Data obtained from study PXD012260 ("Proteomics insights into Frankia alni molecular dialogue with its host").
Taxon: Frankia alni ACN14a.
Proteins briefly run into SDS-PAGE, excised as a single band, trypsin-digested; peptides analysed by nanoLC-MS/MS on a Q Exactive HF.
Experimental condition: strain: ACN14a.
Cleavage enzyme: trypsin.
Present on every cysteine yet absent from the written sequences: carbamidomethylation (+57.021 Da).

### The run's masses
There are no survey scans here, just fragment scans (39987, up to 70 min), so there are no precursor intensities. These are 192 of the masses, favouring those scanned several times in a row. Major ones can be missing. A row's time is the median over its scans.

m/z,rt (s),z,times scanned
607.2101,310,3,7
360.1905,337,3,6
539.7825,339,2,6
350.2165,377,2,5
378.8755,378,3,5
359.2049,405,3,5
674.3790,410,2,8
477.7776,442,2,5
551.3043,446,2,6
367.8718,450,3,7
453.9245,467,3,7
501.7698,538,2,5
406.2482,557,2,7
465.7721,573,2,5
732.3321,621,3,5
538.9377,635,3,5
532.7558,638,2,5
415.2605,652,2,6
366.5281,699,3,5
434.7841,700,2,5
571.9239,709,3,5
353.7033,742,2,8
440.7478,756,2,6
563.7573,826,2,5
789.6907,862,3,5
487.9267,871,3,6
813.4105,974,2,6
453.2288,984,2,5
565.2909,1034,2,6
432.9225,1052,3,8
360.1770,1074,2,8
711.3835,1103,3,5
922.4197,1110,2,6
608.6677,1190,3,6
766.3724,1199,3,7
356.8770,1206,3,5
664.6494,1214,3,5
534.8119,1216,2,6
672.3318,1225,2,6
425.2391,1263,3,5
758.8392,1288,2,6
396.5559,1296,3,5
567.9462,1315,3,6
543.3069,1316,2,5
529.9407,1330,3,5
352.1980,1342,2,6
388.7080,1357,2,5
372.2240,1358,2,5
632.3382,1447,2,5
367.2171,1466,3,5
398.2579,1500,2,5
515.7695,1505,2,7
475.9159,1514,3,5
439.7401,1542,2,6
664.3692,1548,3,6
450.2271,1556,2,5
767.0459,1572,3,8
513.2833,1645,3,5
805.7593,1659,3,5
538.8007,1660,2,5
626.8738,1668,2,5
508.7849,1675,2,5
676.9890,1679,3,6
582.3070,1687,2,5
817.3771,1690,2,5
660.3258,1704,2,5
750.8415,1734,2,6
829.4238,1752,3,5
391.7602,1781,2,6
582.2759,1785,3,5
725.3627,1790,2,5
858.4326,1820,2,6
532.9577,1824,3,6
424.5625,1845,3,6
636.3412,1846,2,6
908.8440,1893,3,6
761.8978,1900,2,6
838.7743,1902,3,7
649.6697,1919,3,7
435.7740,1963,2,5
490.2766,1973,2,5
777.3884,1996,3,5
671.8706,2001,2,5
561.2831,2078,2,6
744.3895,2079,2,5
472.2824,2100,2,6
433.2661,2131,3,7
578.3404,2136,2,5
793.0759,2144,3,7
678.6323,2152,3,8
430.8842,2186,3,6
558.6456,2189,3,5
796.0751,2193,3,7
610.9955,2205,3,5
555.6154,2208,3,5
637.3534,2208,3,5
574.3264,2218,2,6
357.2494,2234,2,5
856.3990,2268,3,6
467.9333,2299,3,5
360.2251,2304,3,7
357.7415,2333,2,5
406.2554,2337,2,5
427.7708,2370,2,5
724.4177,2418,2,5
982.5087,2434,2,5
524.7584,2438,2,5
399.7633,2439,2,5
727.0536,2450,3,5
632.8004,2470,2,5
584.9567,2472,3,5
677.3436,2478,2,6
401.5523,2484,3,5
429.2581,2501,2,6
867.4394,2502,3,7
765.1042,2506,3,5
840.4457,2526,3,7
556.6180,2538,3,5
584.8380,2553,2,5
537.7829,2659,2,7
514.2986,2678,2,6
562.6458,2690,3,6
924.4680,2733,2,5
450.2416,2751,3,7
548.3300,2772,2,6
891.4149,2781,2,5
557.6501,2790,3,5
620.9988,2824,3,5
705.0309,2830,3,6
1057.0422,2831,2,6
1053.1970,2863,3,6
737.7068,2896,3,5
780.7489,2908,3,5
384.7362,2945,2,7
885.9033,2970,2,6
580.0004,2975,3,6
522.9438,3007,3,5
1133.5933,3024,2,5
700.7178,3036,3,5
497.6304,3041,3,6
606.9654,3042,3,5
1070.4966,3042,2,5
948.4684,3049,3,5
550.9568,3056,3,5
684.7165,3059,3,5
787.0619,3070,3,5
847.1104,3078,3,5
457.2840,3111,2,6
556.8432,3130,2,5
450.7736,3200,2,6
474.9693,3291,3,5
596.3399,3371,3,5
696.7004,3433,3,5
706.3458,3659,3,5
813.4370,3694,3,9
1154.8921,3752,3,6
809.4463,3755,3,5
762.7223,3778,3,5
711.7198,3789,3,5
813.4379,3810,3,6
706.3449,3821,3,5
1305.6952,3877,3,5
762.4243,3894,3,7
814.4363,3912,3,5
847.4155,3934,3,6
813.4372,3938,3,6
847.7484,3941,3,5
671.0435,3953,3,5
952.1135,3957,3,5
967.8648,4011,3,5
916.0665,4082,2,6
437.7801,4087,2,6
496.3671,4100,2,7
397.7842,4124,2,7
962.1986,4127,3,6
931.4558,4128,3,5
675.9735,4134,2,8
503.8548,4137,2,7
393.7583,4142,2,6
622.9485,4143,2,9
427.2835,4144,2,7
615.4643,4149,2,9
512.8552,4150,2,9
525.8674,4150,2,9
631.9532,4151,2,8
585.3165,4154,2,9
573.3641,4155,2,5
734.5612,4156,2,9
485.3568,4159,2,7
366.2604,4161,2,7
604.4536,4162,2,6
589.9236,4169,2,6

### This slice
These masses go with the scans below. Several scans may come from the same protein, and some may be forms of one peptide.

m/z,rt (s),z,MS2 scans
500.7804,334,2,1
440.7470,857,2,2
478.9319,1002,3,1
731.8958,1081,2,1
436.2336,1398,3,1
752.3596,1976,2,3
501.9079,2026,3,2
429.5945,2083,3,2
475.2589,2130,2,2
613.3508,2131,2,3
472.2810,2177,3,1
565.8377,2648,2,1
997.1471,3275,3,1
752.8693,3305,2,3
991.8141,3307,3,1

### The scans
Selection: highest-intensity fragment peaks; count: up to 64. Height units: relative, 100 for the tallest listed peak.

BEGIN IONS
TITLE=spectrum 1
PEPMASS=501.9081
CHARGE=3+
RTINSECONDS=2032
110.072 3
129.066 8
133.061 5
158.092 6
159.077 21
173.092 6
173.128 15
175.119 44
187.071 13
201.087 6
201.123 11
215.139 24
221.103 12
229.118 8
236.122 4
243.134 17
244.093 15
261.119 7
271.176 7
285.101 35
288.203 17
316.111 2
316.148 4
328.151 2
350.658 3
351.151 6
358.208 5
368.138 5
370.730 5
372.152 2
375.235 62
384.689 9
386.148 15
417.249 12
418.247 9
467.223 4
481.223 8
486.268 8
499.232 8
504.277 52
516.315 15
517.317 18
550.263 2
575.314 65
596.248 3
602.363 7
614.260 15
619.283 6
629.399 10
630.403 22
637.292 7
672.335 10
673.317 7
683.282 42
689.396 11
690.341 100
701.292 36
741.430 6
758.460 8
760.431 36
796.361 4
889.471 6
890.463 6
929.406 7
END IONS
Candidate peptides:
  M[+15.9949]HTLDSLDAESLR - very high, 99%
Peak labels:
imm(H) 110.072
y1-17 158.092
DA-28 internal 159.077
AE-28 internal 173.092
SL-28 internal 173.128
y1 175.119
DA internal 187.071
AE internal 201.087
SL internal 201.123
TL internal 215.139
b2-64 221.103
LD internal 229.118
y2-17 271.176
b2 285.101
y2 288.203
DAE internal 316.111
LDS internal 316.148
b6(2+) 351.151
y3-17 358.208
b3-18 368.138
y3 375.235
b3 386.148
HTLD internal 467.223
b4-18 481.223
y4-18 486.268
b4 499.232
y4 504.277
b5-64 550.263
y5 575.314
b5-18 596.248
b5 614.260
b6-64 637.292
y6-18 672.335
y6-17 673.317
b6-18 683.282
y6 690.341
b6 701.292
b7-18 796.361
y8 890.463
b8 929.406

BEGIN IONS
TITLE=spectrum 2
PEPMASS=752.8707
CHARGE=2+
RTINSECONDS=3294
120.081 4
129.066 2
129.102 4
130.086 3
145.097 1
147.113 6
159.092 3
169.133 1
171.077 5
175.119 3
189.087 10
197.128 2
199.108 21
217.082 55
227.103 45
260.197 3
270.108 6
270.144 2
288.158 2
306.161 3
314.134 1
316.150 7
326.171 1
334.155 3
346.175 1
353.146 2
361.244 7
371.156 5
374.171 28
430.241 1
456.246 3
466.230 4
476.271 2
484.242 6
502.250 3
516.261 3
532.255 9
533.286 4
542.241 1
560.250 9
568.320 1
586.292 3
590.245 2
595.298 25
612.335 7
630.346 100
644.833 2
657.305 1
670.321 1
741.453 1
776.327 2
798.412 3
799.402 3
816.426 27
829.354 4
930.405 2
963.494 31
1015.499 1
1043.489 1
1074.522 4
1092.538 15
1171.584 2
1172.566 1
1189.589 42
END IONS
Candidate peptides:
  TDVPEFWPGDTLK - very high, 99%
Peak labels:
imm(F) 120.081
y1-18 129.102
y1-17 130.086
y1 147.113
imm(W) 159.092
VP-28 internal 169.133
a2 189.087
VP internal 197.128
PE-28 internal 199.108
b2 217.082
PE internal 227.103
y2 260.197
PGD internal 270.108
a3 288.158
FW-28 internal 306.161
b3 316.150
VPE internal 326.171
FW internal 334.155
y3 361.244
PGDT internal 371.156
PEF internal 374.171
y4 476.271
PGDTL internal 484.242
y5-17 516.261
b5 542.241
PEFW internal 560.250
y10-18(2+) 586.292
y10(2+) 595.298
y6-18 612.335
y6 630.346
y11(2+) 644.833
PEFWP internal 657.305
y7-18 798.412
y7-17 799.402
y7 816.426
y8 963.494
y9-18 1074.522
y9 1092.538
y10-18 1171.584
y10-17 1172.566
y10 1189.589

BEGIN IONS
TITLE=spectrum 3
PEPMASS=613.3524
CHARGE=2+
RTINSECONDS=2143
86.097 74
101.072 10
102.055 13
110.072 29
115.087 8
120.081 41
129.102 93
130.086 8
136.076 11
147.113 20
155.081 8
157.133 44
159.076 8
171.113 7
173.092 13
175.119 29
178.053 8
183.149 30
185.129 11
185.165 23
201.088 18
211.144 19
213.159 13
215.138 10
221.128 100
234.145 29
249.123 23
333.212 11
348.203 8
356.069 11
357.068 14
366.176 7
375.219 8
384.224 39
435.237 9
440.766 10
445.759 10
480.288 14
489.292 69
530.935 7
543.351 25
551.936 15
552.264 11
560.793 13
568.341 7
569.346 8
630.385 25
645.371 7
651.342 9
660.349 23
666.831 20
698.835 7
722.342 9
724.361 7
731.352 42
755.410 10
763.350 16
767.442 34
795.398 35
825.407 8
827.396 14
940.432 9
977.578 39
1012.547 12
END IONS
Candidate peptides:
  TFPLHSPIVSK - very high, 99%
Peak labels:
imm(L/I) 86.097
imm(H) 110.072
imm(F) 120.081
y1-18 129.102
y1-17 130.086
y1 147.113
PL-28 internal 183.149
IV-28 internal 185.165
PL internal 211.144
IV internal 213.159
a2 221.128
y2 234.145
b2 249.123
y3 333.212
PLH internal 348.203
y7-18(2+) 375.219
y7(2+) 384.224
PLHS internal 435.237
y8(2+) 440.766
y9-18(2+) 480.288
y9(2+) 489.292
y5 543.351
y6 630.385
PLHSPI internal 645.371
y7 767.442
y9 977.578

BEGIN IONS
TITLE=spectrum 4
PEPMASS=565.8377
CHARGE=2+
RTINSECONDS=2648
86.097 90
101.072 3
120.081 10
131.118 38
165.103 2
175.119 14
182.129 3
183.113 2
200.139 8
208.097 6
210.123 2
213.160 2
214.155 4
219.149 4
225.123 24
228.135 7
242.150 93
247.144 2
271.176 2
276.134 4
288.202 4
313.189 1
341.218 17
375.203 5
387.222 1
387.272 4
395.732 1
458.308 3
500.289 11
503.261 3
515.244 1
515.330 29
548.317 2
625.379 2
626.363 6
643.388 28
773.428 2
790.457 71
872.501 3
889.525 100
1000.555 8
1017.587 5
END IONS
Candidate peptides:
  IQVFQGAVIR - very high, 99%
Peak labels:
imm(L/I) 86.097
imm(Q) 101.072
imm(F) 120.081
y1 175.119
QV-28 internal 200.139
VI internal 213.160
a2 214.155
VF-28 internal 219.149
b2-17 225.123
QV internal 228.135
b2 242.150
VF internal 247.144
y2-17 271.176
FQ internal 276.134
y2 288.202
b3 341.218
QVF internal 375.203
y7-17(2+) 387.222
y3 387.272
y7(2+) 395.732
y4 458.308
QVFQ internal 503.261
y5 515.330
y6-17 626.363
y6 643.388
y7-17 773.428
y7 790.457
y8-17 872.501
y8 889.525
y9-17 1000.555
y9 1017.587

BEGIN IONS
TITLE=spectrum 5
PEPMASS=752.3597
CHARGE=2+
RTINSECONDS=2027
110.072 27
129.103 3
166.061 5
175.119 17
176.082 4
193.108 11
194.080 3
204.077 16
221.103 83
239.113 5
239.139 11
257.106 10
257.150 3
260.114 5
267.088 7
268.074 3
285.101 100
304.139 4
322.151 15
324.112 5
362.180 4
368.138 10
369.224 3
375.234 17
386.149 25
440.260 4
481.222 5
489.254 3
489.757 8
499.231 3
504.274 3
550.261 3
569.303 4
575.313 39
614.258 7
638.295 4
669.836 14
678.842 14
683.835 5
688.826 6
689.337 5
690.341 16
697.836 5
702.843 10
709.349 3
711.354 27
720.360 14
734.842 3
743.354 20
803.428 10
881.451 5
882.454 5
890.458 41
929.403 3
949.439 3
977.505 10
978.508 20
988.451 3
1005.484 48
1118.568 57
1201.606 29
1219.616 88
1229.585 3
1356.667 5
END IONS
Same neutral mass as scan 1, in a different charge state and at about the same time. Shared peaks include that scan's b5, b8, y1, y3, y4, y5, y6 and y8.
Candidate peptides:
  M[+15.9949]HTLDSLDAESLR - very high, 99%
Peak labels:
imm(H) 110.072
y1 175.119
b2-64 221.103
HT internal 239.113
a2 257.106
b2-18 267.088
b2 285.101
b3-64 322.151
b3-18 368.138
y3 375.234
b3 386.149
b4-18 481.222
b4 499.231
y4 504.274
b5-64 550.261
y5 575.313
b5 614.258
y12-18(2+) 669.836
y12(2+) 678.842
y6 690.341
p-64(2+) 720.360
p-18(2+) 743.354
y7 803.428
y8 890.458
b8 929.403
y9-17 988.451
y9 1005.484
y10 1118.568
y11-18 1201.606
y11 1219.616
y12 1356.667

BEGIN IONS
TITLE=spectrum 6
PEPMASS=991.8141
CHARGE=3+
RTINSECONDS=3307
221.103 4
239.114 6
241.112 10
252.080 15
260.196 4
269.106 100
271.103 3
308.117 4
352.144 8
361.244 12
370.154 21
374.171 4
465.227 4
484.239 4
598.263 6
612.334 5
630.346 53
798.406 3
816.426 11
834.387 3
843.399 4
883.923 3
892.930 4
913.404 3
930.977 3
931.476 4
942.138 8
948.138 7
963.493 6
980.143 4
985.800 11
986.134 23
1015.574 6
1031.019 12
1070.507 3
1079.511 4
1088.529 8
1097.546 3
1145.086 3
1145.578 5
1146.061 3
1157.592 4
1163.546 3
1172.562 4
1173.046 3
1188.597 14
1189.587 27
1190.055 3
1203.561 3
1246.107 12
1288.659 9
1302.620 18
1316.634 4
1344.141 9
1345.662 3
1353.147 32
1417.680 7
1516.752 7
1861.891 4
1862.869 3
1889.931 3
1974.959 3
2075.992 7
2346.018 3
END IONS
Compared with scan 2, the neutral mass is about 1468.69 Da heavier. Shared peaks include scan 2's y2, y3, y6, y7, y8 and y10.
Candidate peptides:
  MHTLDSLDAESLRTDVPEFWPGDTLK - very high, 99%
Peak labels:
HT-18 internal 221.103
HT internal 239.114
a2 241.112
y2 260.196
b2 269.106
b3-18 352.144
y3 361.244
b3 370.154
PEF internal 374.171
b4-18 465.227
PGDTL internal 484.239
b5 598.263
y6-18 612.334
y6 630.346
y7-18 798.406
y7 816.426
b15-18(2+) 834.387
b15(2+) 843.399
b16-18(2+) 883.923
b16(2+) 892.930
b8 913.404
y16(2+) 930.977
y16(2+) iso1 931.476
y25(3+) 948.138
y8 963.493
p-18(3+) 985.800
p-17(3+) 986.134
y18(2+) 1031.019
b19-18(2+) 1070.507
b19(2+) 1079.511
y19(2+) 1088.529
y20(2+) 1145.086
b20-18(2+) 1163.546
b20(2+) 1172.562
y21(2+) 1188.597
y10 1189.587
y22(2+) 1246.107
y11 1288.659

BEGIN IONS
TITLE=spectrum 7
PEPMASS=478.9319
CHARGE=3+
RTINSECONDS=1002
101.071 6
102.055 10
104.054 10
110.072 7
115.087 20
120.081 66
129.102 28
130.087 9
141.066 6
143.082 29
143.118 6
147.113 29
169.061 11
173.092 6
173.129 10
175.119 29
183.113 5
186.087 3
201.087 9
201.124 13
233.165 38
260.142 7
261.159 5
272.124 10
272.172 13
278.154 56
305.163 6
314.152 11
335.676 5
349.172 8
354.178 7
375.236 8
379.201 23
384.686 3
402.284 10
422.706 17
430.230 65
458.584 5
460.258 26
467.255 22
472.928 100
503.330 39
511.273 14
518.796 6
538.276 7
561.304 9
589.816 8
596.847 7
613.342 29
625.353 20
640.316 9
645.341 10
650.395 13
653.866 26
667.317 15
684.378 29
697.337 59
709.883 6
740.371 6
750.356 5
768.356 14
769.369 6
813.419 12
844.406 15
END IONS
Candidate peptides:
  QGGGVRETFTVRK - very high, 99%
Peak labels:
a1 101.071
imm(E) 102.055
imm(F) 120.081
y1-18 129.102
y1-17 130.087
y1 147.113
b2-17 169.061
TV-28 internal 173.129
TV-18 internal 183.113
b2 186.087
TV internal 201.124
b6(2+) 278.154
b8-17(2+) 384.686
y3 402.284
p-18(3+) 472.928
y4 503.330
y8(2+) 518.796
b6-17 538.276
y10(2+) 596.847
y11(2+) 625.353
y5 650.395
y12(2+) 653.866
b7-17 667.317
b8-17 768.356

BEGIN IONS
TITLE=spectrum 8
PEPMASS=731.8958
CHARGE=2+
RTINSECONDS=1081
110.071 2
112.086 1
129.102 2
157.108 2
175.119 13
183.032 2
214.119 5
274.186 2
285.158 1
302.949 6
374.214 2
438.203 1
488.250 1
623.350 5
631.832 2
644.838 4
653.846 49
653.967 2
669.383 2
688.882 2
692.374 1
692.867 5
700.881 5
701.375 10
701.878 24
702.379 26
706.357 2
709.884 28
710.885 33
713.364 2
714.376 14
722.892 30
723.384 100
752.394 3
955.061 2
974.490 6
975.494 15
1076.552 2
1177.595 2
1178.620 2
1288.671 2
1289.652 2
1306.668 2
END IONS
Candidate peptides:
  RQGGGVRETFTVR - very high, 99%
Peak labels:
imm(R-17) 112.086
y1-18 157.108
y1 175.119
GGV internal 214.119
y2 274.186
y5 623.350
b12(2+) 644.838
y12(2+) 653.846
p-18(2+) 722.892
p-17(2+) 723.384
y6 752.394
y11 1178.620
b12 1288.671
y12-17 1289.652
y12 1306.668

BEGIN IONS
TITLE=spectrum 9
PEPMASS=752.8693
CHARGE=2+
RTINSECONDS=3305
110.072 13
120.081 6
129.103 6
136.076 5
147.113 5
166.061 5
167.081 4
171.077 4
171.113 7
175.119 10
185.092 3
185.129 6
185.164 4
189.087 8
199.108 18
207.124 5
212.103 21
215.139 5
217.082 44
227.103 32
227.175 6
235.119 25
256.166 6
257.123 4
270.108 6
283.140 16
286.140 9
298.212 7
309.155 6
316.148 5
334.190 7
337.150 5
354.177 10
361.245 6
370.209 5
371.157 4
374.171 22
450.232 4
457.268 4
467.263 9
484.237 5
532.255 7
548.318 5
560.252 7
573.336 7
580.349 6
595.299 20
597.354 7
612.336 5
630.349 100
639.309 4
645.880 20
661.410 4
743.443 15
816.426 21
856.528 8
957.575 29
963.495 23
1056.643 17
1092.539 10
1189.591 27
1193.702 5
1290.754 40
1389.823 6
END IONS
Same precursor as scan 2 and at about the same time. The peaks in common include that scan's y1, y3, y6, y7, y8, y9, y10 and y10(2+).
Candidate peptides:
  TDVPEFWPGDTLK - very high, 99%
Peak labels:
imm(F) 120.081
y1-18 129.103
y1 147.113
a2 189.087
b2 217.082
PGD internal 270.108
b3 316.148
y3 361.245
PGDT internal 371.157
PEF internal 374.171
PEFW internal 560.252
y10(2+) 595.299
y6-18 612.336
y6 630.349
y7 816.426
y8 963.495
y9 1092.539
y10 1189.591
Further peaks fit a co-eluting peptide: LGDPNAALIVPHVTLLGPTTVR, 3+, precursor 752.10. Ions: b2 171.113, y1 175.119, b3 286.140, y5 573.336, b7 639.309, y7 743.443, y8 856.528, y9 957.575, y10 1056.643, y11 1193.702, y12 1290.754, y13 1389.823

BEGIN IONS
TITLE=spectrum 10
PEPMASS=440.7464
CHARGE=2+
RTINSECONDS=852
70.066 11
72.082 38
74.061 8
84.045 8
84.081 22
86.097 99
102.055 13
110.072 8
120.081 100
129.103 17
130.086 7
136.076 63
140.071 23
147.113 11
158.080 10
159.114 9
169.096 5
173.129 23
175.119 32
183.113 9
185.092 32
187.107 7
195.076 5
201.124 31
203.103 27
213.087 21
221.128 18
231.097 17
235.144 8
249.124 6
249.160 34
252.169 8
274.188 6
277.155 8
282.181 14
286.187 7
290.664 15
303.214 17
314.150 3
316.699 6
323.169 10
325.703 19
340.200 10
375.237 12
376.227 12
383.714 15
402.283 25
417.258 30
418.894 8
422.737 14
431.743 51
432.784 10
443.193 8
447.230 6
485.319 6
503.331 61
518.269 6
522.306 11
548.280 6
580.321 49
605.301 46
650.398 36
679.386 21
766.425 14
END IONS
Compared with scan 7, this peptide measures about 554.30 Da lighter. Recurring here: scan 7's y1, y3, y4 and y5.
Candidate peptides:
  ETFTVRK - very high, 99%
Peak labels:
imm(V) 72.082
imm(T) 74.061
imm(E-18) 84.045
imm(K-17) 84.081
a1 102.055
imm(F) 120.081
y1-18 129.103
y1-17 130.086
y1 147.113
a2 203.103
b2-18 213.087
b2 231.097
y4(2+) 252.169
y2-17 286.187
y2 303.214
y5-18(2+) 316.699
y5(2+) 325.703
y6(2+) 376.227
y3 402.283
p-18(2+) 431.743
y4-18 485.319
y4 503.331
y5 650.398
Further peaks fit a co-eluting peptide: ISVYGGKR, 2+, precursor 440.26. Ions: y1 175.119, b2 201.124, y4 417.258, y5 580.321, y6 679.386, y7 766.425

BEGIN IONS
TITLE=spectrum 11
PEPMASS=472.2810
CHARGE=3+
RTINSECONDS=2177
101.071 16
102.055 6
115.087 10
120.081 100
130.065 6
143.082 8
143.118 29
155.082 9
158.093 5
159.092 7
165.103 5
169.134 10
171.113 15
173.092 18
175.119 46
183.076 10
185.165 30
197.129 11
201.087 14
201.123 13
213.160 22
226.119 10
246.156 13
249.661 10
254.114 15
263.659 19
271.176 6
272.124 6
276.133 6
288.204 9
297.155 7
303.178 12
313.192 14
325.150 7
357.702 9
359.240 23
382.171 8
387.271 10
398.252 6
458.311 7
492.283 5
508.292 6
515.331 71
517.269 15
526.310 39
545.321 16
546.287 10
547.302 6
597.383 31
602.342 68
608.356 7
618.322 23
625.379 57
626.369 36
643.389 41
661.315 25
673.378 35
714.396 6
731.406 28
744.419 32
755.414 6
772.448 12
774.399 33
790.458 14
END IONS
Compared with scan 4, the neutral mass is about 284.16 Da heavier. The peaks in common include that scan's y1, y2, y3, y4, y5, y6 and y7. Shifted by that mass: that scan's b2 to 526.310 (b4 here), b3 to 625.379 (b5 here).
Candidate peptides:
  QRIQVFQGAVIR - very high, 99%
Peak labels:
a1 101.071
imm(F) 120.081
AV-28 internal 143.118
y1-17 158.093
AV internal 171.113
y1 175.119
VI-28 internal 185.165
VI internal 213.160
b4(2+) 263.659
y2-17 271.176
FQ internal 276.133
y2 288.204
b5(2+) 313.192
y3 387.271
b3 398.252
y4 458.311
y5 515.331
b4 526.310
a5 597.383
b5-17 608.356
b5 625.379
y6-17 626.369
y6 643.389
b6-17 755.414
b6 772.448
y7 790.458
Further peaks fit a co-eluting peptide: EAAAGWLAR, 2+, precursor 472.75. Ions: b2 201.087, y2 246.156, b3 272.124, y3 359.240, y4 545.321, y5 602.342, y6 673.378, y7 744.419

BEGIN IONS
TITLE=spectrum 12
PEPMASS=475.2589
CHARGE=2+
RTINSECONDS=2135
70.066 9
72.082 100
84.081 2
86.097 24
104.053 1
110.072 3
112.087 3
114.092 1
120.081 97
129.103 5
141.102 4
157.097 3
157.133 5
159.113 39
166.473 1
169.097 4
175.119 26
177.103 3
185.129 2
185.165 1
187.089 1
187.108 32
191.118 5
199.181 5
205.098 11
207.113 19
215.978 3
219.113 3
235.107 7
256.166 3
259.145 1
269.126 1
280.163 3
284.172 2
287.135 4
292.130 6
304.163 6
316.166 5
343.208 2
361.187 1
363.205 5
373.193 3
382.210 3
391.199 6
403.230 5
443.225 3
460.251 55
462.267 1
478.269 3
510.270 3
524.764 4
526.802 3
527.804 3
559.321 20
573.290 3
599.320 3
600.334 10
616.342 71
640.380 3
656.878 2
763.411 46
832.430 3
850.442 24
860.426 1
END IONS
Candidate peptides:
  VSFGVGVER - very high, 99%
Peak labels:
imm(V) 72.082
imm(R-17) 112.087
imm(F) 120.081
GV-28 internal 129.103
GV internal 157.097
a2 159.113
b2-18 169.097
y1 175.119
FG-28 internal 177.103
b2 187.108
FG internal 205.098
SF-28 internal 207.113
SF internal 235.107
VGV internal 256.166
y5(2+) 280.163
y2-17 287.135
SFG internal 292.130
y2 304.163
b3-18 316.166
FGVG internal 361.187
a4 363.205
y7(2+) 382.210
b4 391.199
y3 403.230
y4-17 443.225
y4 460.251
y5 559.321
y6-17 599.320
y6 616.342
y7 763.411
y8-18 832.430
y8 850.442

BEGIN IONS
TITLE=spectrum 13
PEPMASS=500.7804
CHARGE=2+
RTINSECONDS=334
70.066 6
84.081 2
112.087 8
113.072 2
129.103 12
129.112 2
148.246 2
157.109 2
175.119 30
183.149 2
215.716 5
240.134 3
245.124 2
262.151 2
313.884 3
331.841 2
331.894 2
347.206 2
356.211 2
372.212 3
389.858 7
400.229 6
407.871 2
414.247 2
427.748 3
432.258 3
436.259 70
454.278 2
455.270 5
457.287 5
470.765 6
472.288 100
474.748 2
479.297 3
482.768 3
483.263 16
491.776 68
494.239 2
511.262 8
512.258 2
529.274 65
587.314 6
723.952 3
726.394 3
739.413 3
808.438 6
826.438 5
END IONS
Candidate peptides:
  EKRDPISR - very high, 99%
Peak labels:
imm(P) 70.066
imm(K-17) 84.081
imm(R-17) 112.087
y1-18 157.109
y1 175.119
b2-18 240.134
y2-17 245.124
y2 262.151
y6(2+) 372.212
KRD internal 400.229
b3 414.247
y7-17(2+) 427.748
y7(2+) 436.259
y4-18 454.278
y4 472.288
p-18(2+) 491.776
b4-18 511.262
b4 529.274
y5 587.314
y6-17 726.394
b6 739.413
b7-18 808.438
b7 826.438

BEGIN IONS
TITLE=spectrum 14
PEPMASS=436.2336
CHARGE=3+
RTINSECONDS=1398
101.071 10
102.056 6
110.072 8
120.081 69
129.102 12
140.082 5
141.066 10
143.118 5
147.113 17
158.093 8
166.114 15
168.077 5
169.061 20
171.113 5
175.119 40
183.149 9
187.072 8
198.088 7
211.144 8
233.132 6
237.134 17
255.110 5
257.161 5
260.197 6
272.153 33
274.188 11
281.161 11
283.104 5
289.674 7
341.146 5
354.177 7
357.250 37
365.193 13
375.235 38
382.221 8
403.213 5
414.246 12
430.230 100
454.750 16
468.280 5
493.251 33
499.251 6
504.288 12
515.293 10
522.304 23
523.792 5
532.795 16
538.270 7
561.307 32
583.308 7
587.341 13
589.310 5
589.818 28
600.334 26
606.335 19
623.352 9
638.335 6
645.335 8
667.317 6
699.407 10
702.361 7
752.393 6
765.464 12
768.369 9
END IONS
Compared with scan 7, the neutral mass is about 128.09 Da lighter. Shifted by that mass, divided by the ion's charge: that scan's y3 to 274.188 (y2 here), y4 to 375.235 (y3 here), y5 to 522.304 (y4 here), y8(2+) to 454.750 (y7(2+) here), y10(2+) to 532.795 (y9(2+) here).
Candidate peptides:
  QGGGVRETFTVR - very high, 99%
Peak labels:
a1 101.071
imm(E) 102.056
imm(F) 120.081
a2 158.093
b2-18 168.077
b2-17 169.061
y1 175.119
y2-17 257.161
y2 274.188
b4-17 283.104
y3 375.235
p-18(3+) 430.230
y7(2+) 454.750
y8(2+) 504.288
y4 522.304
y9-18(2+) 523.792
y9(2+) 532.795
b6-17 538.270
y10(2+) 561.307
y11(2+) 589.818
y5 623.352
b7-17 667.317
y6 752.393
b8-17 768.369
Further peaks fit a co-eluting peptide: VHQQLVNEPLK, 3+, precursor 435.58. Ions: y1 147.113, b2 237.134, y2 260.197, y3 357.250, b3 365.193, b4 493.251, y5 600.334, b5 606.335, y6 699.407

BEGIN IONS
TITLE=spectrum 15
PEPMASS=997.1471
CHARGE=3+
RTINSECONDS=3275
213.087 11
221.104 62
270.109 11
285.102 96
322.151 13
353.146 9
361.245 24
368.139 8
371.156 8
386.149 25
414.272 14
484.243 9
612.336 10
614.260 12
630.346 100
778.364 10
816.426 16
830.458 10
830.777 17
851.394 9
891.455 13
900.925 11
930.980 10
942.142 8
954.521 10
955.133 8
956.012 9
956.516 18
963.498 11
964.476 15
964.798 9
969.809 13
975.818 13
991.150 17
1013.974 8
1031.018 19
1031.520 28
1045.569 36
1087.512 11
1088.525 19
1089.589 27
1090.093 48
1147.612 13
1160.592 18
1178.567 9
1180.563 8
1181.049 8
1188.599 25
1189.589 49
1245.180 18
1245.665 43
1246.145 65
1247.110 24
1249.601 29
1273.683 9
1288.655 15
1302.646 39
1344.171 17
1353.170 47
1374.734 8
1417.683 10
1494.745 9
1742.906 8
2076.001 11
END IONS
Compared with scan 6, this peptide measures about 16.00 Da heavier. The peaks in common include that scan's y7, y8, y10, y11, y16(2+), y18(2+), y19(2+) and y21(2+). Shifted by that mass, divided by the ion's charge: scan 6's b2 to 285.102, b3 to 386.149, b5 to 614.260, b15(2+) to 851.394, b16(2+) to 900.925.
Candidate peptides:
  M[+15.9949]HTLDSLDAESLRTDVPEFWPGDTLK - high, 90%
Peak labels:
b2-64 221.104
PGD internal 270.109
b2 285.102
b3-64 322.151
y3 361.245
b3-18 368.139
PGDT internal 371.156
b3 386.149
PGDTL internal 484.243
y6-18 612.336
b5 614.260
y6 630.346
y7 816.426
b15(2+) 851.394
b16(2+) 900.925
y16(2+) 930.980
y8 963.498
p-64(3+) 975.818
p-18(3+) 991.150
b18(2+) 1013.974
y18(2+) 1031.018
y18(2+) iso1 1031.520
b19(2+) 1087.512
y19(2+) 1088.525
y21(2+) 1188.599
y10 1189.589
y11 1288.655
y23(2+) 1302.646
y24-18(2+) 1344.171
y24(2+) 1353.170
Further peaks fit a co-eluting peptide: CGGHPVVAIGTEAPTGLTLDPAFSAGTPLGK, 3+, precursor 997.85. Ions: y4 414.272, b8 778.364, b9 891.455, y11 1045.569, y12 1160.592, b12 1178.567, b13 1249.601, y13 1273.683, y14 1374.734

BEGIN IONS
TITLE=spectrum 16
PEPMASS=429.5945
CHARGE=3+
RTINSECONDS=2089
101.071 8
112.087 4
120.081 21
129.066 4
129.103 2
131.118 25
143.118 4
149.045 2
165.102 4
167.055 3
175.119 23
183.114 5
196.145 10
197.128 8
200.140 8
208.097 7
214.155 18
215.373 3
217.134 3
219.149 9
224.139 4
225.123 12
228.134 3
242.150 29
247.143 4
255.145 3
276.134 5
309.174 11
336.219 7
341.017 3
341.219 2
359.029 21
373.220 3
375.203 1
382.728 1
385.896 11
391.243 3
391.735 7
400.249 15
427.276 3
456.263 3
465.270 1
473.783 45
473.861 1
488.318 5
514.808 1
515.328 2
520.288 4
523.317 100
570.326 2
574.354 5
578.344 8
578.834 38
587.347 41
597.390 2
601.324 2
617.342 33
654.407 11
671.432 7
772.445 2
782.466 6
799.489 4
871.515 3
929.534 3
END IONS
Relative to scan 4, this peptide measures about 156.10 Da heavier. Shared peaks include scan 4's b2, b3 and y1. Shifted by that mass, divided by the ion's charge: that scan's y5 to 671.432 (y6 here), y6 to 799.489 (y7 here), y7(2+) to 473.783 (y8(2+) here).
Candidate peptides:
  IQVFQGAVIRR - very high, 99%
Peak labels:
imm(Q) 101.071
imm(R-17) 112.087
imm(F) 120.081
GA internal 129.066
y1 175.119
QV-28 internal 200.140
a2 214.155
VF-28 internal 219.149
b2-18 224.139
b2-17 225.123
QV internal 228.134
b2 242.150
VF internal 247.143
FQ internal 276.134
y6(2+) 336.219
b3 341.219
QVF internal 375.203
y7-17(2+) 391.735
y7(2+) 400.249
y3-17 427.276
y8-17(2+) 465.270
y8(2+) 473.783
y9-17(2+) 514.808
y9(2+) 523.317
y10-17(2+) 578.834
y10(2+) 587.347
y6-17 654.407
y6 671.432
y7-17 782.466
y7 799.489
y8-17 929.534

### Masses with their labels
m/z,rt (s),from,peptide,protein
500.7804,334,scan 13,EKRDPISR,rplS
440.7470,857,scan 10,ETFTVRK,rplS
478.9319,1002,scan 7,QGGGVRETFTVRK,rplS
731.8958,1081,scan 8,RQGGGVRETFTVR,rplS
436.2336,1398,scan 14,QGGGVRETFTVR,rplS
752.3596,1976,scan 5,M[+15.9949]HTLDSLDAESLR,rplS
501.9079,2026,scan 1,M[+15.9949]HTLDSLDAESLR,rplS
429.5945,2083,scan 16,IQVFQGAVIRR,rplS
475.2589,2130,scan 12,VSFGVGVER,rplS
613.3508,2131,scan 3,TFPLHSPIVSK,rplS
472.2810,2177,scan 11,QRIQVFQGAVIR,rplS
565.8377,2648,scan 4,IQVFQGAVIR,rplS
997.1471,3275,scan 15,M[+15.9949]HTLDSLDAESLRTDVPEFWPGDTLK,rplS
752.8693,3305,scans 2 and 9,TDVPEFWPGDTLK,rplS
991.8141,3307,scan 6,MHTLDSLDAESLRTDVPEFWPGDTLK,rplS

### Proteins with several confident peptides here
- Scans 1, 2, 3, 4, 5, 6, 7, 8, 9, 10, 11, 12, 13, 14, 15 and 16: 13 peptides of Large ribosomal subunit protein bL19 (rplS, Q0RDP5). These scans cover residues 1-26, 37-82 and 111-118 of its 118 residues.